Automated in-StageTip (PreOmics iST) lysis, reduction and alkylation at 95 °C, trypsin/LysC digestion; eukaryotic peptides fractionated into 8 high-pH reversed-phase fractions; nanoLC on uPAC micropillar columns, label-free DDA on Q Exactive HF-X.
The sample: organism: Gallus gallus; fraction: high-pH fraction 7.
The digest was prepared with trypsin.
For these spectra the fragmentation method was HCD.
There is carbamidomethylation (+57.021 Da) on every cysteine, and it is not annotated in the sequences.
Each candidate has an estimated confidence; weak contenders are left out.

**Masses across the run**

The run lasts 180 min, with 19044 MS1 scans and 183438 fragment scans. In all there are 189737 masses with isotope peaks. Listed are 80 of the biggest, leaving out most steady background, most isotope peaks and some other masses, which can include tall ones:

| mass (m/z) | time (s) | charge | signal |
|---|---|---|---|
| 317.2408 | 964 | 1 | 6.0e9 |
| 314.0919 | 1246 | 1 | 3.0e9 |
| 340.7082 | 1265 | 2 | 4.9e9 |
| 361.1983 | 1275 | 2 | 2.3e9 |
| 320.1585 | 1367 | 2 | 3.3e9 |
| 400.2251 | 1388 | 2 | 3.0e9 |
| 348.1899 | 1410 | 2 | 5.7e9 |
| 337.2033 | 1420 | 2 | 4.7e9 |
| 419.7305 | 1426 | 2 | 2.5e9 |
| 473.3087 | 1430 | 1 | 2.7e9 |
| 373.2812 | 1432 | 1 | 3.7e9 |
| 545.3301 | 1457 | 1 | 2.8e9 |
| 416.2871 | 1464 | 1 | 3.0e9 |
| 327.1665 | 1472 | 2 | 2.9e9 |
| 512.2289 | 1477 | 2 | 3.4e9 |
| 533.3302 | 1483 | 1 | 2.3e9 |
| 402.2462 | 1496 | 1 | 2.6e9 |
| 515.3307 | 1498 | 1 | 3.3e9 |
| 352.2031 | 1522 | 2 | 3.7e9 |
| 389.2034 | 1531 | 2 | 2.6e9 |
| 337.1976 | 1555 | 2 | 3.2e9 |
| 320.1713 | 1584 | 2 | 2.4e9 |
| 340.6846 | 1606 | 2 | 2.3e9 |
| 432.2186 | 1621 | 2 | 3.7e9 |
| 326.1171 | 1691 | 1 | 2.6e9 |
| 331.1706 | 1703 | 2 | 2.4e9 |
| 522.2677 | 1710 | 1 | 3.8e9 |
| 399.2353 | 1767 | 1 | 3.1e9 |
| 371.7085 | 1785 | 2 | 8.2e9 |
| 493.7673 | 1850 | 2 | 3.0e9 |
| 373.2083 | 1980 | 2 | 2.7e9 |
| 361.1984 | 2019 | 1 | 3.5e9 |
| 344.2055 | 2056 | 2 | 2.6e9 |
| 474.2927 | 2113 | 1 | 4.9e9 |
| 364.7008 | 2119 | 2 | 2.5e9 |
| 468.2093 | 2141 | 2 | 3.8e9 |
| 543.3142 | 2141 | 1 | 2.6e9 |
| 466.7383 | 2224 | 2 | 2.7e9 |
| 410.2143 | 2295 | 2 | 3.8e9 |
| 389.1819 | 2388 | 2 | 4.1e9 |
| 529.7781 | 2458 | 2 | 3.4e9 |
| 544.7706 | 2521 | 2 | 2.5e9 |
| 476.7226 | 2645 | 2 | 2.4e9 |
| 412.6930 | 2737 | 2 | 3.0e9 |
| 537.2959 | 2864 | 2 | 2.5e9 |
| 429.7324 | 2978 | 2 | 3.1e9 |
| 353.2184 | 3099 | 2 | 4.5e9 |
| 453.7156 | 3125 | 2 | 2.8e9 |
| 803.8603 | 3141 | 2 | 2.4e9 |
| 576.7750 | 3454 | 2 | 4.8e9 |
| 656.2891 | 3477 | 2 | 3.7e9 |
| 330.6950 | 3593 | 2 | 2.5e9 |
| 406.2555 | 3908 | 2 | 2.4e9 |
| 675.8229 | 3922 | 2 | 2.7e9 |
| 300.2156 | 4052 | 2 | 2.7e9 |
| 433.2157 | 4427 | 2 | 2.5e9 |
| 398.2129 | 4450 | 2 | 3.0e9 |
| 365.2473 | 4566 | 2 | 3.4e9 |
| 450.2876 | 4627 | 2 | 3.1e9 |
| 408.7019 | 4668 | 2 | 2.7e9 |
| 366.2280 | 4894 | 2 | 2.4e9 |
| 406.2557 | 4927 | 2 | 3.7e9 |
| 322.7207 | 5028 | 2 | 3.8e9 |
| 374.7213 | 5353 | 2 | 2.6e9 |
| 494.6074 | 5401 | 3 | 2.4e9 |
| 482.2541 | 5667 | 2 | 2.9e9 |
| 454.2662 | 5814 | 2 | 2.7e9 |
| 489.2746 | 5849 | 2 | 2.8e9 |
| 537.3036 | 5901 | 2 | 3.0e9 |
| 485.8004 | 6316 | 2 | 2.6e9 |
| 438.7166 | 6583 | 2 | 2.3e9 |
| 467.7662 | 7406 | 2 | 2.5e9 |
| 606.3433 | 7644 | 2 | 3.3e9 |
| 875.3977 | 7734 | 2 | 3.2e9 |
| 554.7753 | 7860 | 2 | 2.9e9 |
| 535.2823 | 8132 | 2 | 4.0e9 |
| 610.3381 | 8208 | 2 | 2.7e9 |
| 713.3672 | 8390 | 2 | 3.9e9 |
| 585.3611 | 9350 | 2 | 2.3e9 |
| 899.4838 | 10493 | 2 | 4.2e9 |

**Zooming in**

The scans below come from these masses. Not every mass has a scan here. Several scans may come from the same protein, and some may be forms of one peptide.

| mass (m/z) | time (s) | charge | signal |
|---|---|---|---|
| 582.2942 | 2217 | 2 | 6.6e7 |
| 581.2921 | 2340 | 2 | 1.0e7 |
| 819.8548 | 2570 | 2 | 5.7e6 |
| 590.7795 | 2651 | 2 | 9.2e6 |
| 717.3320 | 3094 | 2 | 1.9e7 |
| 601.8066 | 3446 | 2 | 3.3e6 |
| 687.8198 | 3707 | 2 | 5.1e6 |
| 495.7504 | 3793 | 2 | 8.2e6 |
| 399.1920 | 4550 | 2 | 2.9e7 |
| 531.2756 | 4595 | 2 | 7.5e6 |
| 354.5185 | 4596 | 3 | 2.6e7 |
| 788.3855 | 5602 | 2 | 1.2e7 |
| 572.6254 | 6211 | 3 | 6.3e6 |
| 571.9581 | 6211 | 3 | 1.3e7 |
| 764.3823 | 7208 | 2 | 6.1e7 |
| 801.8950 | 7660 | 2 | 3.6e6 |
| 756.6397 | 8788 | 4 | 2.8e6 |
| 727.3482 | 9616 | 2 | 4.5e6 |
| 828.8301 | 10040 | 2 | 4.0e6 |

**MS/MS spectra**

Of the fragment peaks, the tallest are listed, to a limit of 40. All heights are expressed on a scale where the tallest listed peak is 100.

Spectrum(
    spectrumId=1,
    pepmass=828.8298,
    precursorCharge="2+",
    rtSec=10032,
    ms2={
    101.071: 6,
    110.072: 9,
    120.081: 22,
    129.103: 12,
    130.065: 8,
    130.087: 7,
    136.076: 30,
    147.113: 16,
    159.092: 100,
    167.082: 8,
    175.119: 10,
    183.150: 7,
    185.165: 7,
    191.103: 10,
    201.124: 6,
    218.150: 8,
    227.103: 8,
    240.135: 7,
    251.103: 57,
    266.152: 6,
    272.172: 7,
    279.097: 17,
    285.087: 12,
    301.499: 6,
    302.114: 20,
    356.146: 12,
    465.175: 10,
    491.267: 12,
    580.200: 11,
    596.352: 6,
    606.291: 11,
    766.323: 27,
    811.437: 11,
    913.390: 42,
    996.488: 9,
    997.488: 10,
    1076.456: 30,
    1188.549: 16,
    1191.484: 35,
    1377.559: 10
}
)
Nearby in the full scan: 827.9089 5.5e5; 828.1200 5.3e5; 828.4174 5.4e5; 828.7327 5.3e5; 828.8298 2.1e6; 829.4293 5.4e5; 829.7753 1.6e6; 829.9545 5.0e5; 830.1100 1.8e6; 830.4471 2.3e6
Interpreted peaks:
147.113	y1
218.150	y2
491.267	y4
606.291	y5
766.323	y6
913.390	y7
1076.456	y8
1191.484	y9
1377.559	y10
279.097	b2
465.175	b3
580.200	b4
129.103	y1-18
130.087	y1-17
201.124	y2-17
251.103	a2
302.114	WD internal
120.081	F immonium
136.076	Y immonium
159.092	W immonium
Assignment: DYWDYFCDCLAK with an M+1 precursor - 0.99

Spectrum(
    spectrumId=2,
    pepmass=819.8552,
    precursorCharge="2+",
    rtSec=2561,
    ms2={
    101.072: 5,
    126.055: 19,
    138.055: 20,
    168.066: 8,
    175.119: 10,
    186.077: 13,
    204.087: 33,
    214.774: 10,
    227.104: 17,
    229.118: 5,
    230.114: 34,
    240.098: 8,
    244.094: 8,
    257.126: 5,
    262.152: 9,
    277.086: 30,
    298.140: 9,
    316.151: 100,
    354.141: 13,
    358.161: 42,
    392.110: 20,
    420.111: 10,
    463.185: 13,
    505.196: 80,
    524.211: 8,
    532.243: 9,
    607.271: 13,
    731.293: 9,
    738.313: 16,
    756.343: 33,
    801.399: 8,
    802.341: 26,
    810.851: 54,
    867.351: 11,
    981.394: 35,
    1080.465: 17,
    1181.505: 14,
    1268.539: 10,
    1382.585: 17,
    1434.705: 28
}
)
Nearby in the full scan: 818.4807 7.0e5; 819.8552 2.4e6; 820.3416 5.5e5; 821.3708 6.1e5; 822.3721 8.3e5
Interpreted peaks:
175.119	y1
262.152	y2
607.271	y5
738.313	y6
867.351	y7
981.394	y8
1080.465	y9
1181.505	y10
1268.539	y11
1382.585	y12
257.126	b2
240.098	b2-17
354.141	b3-17
101.072	a1
810.851	p-18^2
Assignment: QQNSTVNEMSEESR - 0.99

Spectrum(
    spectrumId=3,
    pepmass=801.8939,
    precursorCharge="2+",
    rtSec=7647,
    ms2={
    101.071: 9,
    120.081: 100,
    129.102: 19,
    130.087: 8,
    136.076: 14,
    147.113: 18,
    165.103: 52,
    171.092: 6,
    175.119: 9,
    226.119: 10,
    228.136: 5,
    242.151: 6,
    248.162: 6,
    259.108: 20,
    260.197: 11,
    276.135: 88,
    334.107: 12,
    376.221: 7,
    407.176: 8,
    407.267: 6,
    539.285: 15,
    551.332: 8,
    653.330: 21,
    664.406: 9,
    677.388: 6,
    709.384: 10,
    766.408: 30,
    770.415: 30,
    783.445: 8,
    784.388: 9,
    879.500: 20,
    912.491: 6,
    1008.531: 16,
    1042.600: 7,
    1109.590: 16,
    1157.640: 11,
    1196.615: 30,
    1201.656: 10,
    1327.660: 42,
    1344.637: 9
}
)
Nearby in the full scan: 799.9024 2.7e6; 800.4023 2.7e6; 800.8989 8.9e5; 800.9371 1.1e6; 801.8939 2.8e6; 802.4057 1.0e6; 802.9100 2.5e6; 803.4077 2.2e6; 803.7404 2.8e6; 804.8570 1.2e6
Interpreted peaks:
147.113	y1
248.162	y2
376.221	y3
539.285	y4
653.330	y5
766.408	y6
879.500	y7
1008.531	y8
1109.590	y9
1196.615	y10
1327.660	y11
276.135	b2
407.176	b3
129.102	y1-18
130.087	y1-17
259.108	b2-17
228.136	LN internal
101.071	Q immonium
120.081	F immonium
136.076	Y immonium
Assignment: FQMSTEILNYQTK - 0.99
Likely interfering peptide: GEM[Oxidation]LDLQHGSLFLK, 2+, precursor 802.41. Ions: y2 260.197, b3 334.107, y3 407.267, y6 664.406, y10 1157.640, b12 1344.637

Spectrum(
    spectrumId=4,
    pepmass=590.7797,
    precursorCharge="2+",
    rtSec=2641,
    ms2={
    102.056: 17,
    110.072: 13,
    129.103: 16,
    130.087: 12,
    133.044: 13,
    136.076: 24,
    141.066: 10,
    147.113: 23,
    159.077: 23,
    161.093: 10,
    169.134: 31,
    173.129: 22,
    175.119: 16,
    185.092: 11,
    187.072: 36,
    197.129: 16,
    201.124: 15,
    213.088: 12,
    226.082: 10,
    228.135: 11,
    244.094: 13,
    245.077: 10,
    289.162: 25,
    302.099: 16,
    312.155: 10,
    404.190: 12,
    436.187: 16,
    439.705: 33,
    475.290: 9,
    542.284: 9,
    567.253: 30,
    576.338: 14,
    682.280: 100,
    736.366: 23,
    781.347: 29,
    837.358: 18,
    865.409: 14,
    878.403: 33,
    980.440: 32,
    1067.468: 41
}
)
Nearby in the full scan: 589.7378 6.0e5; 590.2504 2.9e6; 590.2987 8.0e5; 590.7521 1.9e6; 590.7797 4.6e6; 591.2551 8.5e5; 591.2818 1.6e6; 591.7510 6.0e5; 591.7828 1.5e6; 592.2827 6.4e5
Interpreted peaks:
147.113	y1
475.290	y4
576.338	y5
736.366	y6
865.409	y7
980.440	y8
1067.468	y9
201.124	b2
129.103	y1-18
130.087	y1-17
173.129	a2
102.056	E immonium
133.044	C(cam) immonium
Assignment: LSDECTSQLK - 0.99
Likely interfering peptide: GEDPVDYDGGR, 2+, precursor 590.25. Ions: y1 175.119, b2 187.072, y3 289.162, b3 302.099, y4 404.190, y5 567.253, y6 682.280, y7 781.347, y8 878.403

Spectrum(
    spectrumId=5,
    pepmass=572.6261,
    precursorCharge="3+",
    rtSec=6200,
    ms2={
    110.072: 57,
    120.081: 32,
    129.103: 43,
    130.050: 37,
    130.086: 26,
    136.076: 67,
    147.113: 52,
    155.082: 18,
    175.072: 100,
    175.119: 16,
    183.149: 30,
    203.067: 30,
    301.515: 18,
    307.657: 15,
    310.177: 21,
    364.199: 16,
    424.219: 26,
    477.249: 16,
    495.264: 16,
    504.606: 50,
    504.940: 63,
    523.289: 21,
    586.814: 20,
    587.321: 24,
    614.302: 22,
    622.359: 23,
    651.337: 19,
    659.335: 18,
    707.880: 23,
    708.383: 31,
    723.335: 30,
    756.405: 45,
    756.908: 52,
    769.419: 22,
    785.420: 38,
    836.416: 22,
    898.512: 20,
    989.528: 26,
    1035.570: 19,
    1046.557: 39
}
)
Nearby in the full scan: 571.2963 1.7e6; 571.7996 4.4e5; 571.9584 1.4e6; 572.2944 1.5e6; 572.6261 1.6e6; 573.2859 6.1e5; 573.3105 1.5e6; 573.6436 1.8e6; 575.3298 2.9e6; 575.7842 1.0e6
Interpreted peaks:
147.113	y1
310.177	y2
424.219	y3
523.289	y4
622.359	y5
785.420	y6
898.512	y7
1035.570	y8
586.814	y9^2
651.337	y10^2
707.880	y11^2
756.405	y12^2
504.606	y12^3
203.067	b2
129.103	y1-18
130.086	y1-17
175.072	a2
477.249	PLEH internal
614.302	PLEHH internal
110.072	H immonium
136.076	Y immonium
504.940	y12^3+i
708.383	y11^2+i
756.908	y12^2+i
Assignment: DSPLEHHLYVVNYK with an M+2 precursor - 0.99

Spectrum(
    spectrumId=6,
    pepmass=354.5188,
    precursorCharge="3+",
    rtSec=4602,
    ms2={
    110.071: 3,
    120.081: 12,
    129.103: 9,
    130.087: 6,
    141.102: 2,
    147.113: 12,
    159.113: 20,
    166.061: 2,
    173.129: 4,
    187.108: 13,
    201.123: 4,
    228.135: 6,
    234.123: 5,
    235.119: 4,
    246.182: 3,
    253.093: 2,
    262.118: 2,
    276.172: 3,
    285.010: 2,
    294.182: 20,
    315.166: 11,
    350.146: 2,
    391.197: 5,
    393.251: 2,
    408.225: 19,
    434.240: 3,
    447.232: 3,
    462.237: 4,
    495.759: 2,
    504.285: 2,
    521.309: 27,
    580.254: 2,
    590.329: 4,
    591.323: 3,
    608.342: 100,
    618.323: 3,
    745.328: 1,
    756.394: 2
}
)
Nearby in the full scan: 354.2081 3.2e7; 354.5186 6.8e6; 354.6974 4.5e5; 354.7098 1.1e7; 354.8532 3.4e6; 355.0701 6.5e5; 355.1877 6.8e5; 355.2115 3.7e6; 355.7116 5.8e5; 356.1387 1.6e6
Interpreted peaks:
147.113	y1
246.182	y2
393.251	y3
756.394	y6
447.232	y7^2
495.759	y8^2
129.103	y1-18
130.087	y1-17
141.102	a2
110.071	H immonium
120.081	F immonium
Assignment: APHDFTFVK - 0.90

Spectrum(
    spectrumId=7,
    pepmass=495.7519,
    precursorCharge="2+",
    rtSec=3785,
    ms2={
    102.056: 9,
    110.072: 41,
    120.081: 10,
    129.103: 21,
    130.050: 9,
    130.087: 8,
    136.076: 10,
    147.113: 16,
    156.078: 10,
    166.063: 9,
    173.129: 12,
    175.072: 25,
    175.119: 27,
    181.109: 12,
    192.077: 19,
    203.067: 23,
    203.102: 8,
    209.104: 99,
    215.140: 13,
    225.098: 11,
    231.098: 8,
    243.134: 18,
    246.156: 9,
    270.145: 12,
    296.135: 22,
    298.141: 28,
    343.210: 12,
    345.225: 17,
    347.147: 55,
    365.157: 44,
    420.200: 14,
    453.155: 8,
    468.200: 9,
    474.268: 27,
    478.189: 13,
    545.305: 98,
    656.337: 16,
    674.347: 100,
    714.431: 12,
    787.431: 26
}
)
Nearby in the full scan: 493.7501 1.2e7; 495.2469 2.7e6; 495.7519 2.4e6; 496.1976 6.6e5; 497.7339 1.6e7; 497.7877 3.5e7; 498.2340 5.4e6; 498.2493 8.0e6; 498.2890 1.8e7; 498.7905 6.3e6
Interpreted peaks:
175.119	y1
246.156	y2
345.225	y3
474.268	y4
545.305	y5
674.347	y6
787.431	y7
203.067	b2
656.337	y6-18
298.141	b3-18
175.072	a2
215.140	LE-28 internal
243.134	LE internal
102.056	E immonium
Assignment: DSLEAEVAR with an M+1 precursor - 0.99

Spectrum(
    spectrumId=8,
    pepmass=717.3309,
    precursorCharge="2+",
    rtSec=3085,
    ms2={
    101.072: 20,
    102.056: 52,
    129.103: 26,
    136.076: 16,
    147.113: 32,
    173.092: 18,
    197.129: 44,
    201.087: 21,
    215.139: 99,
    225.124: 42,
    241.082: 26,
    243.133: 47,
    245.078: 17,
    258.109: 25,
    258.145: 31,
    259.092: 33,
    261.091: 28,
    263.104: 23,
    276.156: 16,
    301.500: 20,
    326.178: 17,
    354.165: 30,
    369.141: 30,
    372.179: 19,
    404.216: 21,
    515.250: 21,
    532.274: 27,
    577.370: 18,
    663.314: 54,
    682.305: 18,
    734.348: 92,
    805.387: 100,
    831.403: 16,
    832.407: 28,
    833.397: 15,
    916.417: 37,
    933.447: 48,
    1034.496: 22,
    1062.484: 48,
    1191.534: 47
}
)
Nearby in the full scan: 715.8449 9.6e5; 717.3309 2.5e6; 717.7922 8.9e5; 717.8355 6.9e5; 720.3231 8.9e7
Interpreted peaks:
147.113	y1
276.156	y2
404.216	y3
532.274	y4
663.314	y5
734.348	y6
805.387	y7
933.447	y8
1062.484	y9
1191.534	y10
243.133	b2
372.179	b3
129.103	y1-18
258.145	y2-18
515.250	y4-17
916.417	y8-17
225.124	b2-18
354.165	b3-18
682.305	b6-18
102.056	a1
215.139	a2
241.082	EE-18 internal
258.109	EQ internal
259.092	EE internal
101.072	Q immonium
Assignment: ELEEQAAMQQEK - 0.99

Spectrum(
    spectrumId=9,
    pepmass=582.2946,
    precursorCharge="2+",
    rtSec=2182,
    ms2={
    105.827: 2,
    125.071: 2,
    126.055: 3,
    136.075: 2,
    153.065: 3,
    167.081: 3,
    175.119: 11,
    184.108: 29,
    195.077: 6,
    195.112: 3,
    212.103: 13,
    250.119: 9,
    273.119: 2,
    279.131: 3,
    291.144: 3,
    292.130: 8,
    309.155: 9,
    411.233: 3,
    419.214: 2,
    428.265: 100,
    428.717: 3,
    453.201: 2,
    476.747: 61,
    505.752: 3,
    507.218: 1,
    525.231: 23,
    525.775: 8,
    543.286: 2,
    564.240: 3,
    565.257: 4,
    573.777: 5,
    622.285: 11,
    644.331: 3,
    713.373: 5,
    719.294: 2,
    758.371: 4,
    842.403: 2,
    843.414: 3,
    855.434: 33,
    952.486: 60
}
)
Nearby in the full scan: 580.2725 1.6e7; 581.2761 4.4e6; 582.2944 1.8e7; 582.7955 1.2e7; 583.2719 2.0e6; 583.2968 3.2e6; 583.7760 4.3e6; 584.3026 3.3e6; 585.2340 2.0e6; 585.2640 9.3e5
Interpreted peaks:
175.119	y1
428.265	y4
543.286	y5
644.331	y6
758.371	y7
855.434	y8
952.486	y9
476.747	y9^2
212.103	b2
309.155	b3
411.233	y4-17
419.214	y8-18^2
195.077	b2-17
291.144	b3-18
292.130	b3-17
719.294	b7-17
184.108	a2
573.777	p-17^2
195.112	PP internal
525.231	PPNTD internal
622.285	PPPNTD internal
Assignment: NPPPNTDPGVR - 0.99

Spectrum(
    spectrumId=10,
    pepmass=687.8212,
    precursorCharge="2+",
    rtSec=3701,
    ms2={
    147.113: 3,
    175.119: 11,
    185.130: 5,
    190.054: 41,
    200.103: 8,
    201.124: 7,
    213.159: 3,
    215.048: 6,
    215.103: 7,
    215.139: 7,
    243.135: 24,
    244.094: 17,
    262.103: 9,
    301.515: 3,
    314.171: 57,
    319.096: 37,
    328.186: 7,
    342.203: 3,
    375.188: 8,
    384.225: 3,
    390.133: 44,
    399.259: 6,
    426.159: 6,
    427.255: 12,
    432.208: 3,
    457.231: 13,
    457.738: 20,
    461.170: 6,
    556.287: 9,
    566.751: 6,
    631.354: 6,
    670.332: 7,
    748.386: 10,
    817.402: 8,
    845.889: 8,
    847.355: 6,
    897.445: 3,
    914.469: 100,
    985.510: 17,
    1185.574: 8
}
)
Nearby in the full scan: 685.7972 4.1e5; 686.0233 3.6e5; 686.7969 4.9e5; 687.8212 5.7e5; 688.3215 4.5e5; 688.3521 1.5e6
Interpreted peaks:
175.119	y1
631.354	y5
914.469	y8
457.738	y8^2
985.510	y9
190.054	b1
319.096	b2
390.133	b3
461.170	b4
897.445	y8-17
Assignment: [Acetyl]-M[Oxidation]EAAPGESQLQR - 0.99

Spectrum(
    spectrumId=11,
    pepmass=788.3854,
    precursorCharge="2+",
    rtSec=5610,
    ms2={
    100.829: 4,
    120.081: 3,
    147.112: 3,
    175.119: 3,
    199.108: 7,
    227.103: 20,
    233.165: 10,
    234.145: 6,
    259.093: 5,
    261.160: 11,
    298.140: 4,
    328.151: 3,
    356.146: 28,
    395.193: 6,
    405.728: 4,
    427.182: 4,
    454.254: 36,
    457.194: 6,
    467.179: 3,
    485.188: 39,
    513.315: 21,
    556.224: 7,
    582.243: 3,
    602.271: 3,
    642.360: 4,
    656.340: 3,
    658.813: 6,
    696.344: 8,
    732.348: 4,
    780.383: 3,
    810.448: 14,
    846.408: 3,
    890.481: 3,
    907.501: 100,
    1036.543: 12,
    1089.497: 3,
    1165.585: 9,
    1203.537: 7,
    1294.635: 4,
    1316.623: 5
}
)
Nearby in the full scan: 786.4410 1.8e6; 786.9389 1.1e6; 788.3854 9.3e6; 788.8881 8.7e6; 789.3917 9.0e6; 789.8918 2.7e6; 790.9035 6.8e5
Interpreted peaks:
175.119	y1
513.315	y4
642.360	y5
810.448	y7
405.728	y7^2
907.501	y8
454.254	y8^2
1036.543	y9
1165.585	y10
1294.635	y11
696.344	y12^2
890.481	y8-17
199.108	PE-28 internal
227.103	PE internal
259.093	EE internal
298.140	APE internal
356.146	PEE internal
395.193	EPPA internal
427.182	APEE internal
485.188	PEEE internal
582.243	PEEEP internal
Assignment: [Acetyl]-AAPEEEPPAEPQLR - 0.99

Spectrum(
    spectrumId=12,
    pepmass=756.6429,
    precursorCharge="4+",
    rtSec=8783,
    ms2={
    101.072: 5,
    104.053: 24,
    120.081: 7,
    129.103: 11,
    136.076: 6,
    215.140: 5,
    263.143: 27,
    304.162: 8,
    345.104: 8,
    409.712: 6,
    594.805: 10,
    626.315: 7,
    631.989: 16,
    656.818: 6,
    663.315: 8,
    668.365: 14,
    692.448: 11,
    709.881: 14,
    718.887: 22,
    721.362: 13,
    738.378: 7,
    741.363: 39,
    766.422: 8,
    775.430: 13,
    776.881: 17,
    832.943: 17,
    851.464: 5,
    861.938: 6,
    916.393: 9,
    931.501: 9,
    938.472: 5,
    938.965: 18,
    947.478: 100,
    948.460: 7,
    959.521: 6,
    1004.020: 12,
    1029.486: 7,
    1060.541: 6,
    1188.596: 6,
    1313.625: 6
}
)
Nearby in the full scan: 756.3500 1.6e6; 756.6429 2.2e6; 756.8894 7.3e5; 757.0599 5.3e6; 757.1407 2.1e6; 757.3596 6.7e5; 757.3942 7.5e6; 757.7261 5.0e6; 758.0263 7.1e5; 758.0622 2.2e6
Interpreted peaks:
916.393	y8
1029.486	y9
741.363	y14^2
776.881	y15^2
861.938	y17^2
721.362	b7
409.712	b8^2
931.501	b9
1060.541	b10
1188.596	b11
594.805	b11^2
129.103	a2
101.072	Q immonium
Assignment: VGQHLGEPIEQLAVAPGGQLLASCAHDQK - 0.90

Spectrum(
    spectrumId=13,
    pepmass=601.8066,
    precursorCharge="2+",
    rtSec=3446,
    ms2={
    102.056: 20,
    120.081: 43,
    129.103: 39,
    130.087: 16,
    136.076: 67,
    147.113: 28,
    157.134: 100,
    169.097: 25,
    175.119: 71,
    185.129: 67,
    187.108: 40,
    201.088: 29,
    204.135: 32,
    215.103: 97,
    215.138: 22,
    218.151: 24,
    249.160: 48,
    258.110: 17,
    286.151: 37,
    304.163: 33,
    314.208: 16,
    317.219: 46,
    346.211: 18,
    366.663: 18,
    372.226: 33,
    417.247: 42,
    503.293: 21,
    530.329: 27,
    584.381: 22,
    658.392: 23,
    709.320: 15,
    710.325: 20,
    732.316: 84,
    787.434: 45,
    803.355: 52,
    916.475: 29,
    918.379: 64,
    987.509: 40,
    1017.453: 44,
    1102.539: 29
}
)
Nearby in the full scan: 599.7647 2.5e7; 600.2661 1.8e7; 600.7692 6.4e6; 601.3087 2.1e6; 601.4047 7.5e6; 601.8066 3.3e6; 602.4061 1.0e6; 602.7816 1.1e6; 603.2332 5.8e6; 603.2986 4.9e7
Interpreted peaks:
147.113	y1
218.151	y2
346.211	y3
417.247	y4
530.329	y5
658.392	y6
787.434	y7
916.475	y8
987.509	y9
1102.539	y10
215.103	b2
129.103	y1-18
130.087	y1-17
187.108	a2
102.056	E immonium
Assignment: VDAEEQLAQAK with an M+1 precursor - 0.99

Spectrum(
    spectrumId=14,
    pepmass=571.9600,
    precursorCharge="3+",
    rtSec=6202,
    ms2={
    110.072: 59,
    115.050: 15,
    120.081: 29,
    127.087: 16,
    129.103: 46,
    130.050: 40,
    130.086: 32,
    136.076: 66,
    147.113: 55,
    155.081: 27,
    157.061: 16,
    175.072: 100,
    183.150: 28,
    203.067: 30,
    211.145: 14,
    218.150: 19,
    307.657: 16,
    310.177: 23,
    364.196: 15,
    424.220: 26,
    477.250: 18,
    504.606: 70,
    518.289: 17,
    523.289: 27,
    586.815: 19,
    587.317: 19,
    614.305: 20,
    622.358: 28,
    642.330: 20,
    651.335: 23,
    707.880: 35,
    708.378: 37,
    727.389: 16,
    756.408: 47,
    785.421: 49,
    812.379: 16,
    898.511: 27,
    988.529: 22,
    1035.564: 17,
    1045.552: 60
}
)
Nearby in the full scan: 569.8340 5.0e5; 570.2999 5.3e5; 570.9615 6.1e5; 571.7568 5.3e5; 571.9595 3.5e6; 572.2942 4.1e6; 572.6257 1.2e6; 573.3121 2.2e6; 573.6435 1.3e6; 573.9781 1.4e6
Interpreted peaks:
147.113	y1
310.177	y2
424.220	y3
523.289	y4
622.358	y5
785.421	y6
898.511	y7
1035.564	y8
518.289	y8^2
586.815	y9^2
651.335	y10^2
707.880	y11^2
756.408	y12^2
504.606	y12^3
203.067	b2
129.103	y1-18
130.086	y1-17
642.330	y10-18^2
175.072	a2
183.150	PL-28 internal
211.145	PL internal
477.250	PLEH internal
614.305	PLEHH internal
727.389	PLEHHL internal
110.072	H immonium
136.076	Y immonium
587.317	y9^2+i
708.378	y11^2+i
Assignment: DSPLEHHLYVVNYK - 0.99

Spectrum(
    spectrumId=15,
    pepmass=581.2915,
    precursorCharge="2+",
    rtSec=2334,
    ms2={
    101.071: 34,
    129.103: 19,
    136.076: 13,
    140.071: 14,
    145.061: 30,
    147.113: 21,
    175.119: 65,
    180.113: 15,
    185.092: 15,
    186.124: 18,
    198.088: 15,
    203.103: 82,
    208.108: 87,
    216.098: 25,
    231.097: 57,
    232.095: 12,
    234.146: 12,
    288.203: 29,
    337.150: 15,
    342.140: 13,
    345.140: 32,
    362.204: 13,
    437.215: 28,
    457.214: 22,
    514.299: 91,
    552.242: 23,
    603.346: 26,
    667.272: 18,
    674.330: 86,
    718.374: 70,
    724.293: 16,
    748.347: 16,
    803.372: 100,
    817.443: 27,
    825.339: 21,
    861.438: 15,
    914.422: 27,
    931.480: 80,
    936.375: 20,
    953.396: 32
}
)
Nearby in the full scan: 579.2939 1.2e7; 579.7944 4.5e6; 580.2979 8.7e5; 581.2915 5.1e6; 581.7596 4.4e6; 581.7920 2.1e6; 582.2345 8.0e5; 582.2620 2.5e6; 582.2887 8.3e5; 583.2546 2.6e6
Interpreted peaks:
147.113	y1
234.146	y2
362.204	y3
603.346	y5
718.374	y6
817.443	y7
931.480	y8
231.097	b2
345.140	b3
129.103	y1-18
203.103	a2
101.071	Q immonium
Assignment: TENVDLQQSK - 0.99

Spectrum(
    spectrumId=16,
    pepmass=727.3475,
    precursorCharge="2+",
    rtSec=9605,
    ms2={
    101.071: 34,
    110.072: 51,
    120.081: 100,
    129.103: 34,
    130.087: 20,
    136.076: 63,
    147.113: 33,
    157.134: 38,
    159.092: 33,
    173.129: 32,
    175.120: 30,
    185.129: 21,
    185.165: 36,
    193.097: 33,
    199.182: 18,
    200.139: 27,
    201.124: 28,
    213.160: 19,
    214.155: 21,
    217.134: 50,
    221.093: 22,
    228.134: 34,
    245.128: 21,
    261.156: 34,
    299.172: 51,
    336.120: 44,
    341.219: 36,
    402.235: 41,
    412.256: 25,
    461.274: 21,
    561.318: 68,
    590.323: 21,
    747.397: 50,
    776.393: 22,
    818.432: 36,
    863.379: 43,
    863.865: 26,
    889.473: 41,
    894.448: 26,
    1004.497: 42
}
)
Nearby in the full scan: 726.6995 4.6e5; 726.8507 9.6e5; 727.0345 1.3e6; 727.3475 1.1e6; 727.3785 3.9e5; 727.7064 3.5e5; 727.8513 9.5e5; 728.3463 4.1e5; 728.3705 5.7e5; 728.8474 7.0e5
Interpreted peaks:
175.120	y1
561.318	y5
747.397	y6
818.432	y7
889.473	y8
1004.497	y9
221.093	b2
336.120	b3
193.097	a2
120.081	F immonium
136.076	Y immonium
159.092	W immonium
Assignment: GYDLDAAWPAFAR with an M+1 precursor - 0.99

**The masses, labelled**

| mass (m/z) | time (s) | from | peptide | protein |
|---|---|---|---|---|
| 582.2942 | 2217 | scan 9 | NPPPNTDPGVR | FUBP3 |
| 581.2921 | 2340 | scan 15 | TENVDLQQSK | FYCO1 |
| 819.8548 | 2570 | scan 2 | QQNSTVNEMSEESR | FYCO1 |
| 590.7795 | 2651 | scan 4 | LSDECTSQLK | FYCO1 |
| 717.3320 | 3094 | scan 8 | ELEEQAAMQQEK | FYCO1 |
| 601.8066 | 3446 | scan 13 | VDAEEQLAQAK with an M+1 precursor | FYCO1 |
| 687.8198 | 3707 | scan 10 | [Acetyl]-M[Oxidation]EAAPGESQLQR | FYCO1 |
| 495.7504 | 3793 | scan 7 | DSLEAEVAR with an M+1 precursor | FYCO1 |
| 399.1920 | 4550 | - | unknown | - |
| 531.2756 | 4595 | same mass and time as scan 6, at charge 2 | APHDFTFVK | DPP8 |
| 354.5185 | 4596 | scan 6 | APHDFTFVK | DPP8 |
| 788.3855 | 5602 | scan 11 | [Acetyl]-AAPEEEPPAEPQLR | WDR55 |
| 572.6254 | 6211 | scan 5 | DSPLEHHLYVVNYK with an M+2 precursor | DPP8 |
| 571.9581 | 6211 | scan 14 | DSPLEHHLYVVNYK | DPP8 |
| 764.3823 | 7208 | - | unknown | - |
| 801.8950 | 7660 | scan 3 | FQMSTEILNYQTK | FYCO1 |
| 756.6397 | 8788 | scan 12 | VGQHLGEPIEQLAVAPGGQLLASCAHDQK | WDR55 |
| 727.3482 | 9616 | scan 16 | GYDLDAAWPAFAR with an M+1 precursor | FYCO1 |
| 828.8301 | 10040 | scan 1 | DYWDYFCDCLAK with an M+1 precursor | FYCO1 |

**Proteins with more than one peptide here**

- Scans 1, 2, 3, 4, 7, 8, 10, 13, 15 and 16: 10 peptides of FYVE and coiled-coil domain-containing protein 1 (FYCO1, A0A8V0Z2G0). These scans cover residues 1-12, 69-80, 168-180, 435-444, 600-613, 617-626, 641-649, 989-999, 1004-1015 and 1074-1086 of its 1560 residues.
- Scans 5, 6 and 14: 2 peptides of dipeptidyl-peptidase IV (DPP8, A0A1D5P801). These scans cover residues 63-71 and 529-542 of its 882 residues.
- Scans 11 and 12: 2 peptides of WD repeat-containing protein 55 (WDR55, A0A8V0YCA1). These scans cover residues 2-15 and 276-304 of its 369 residues.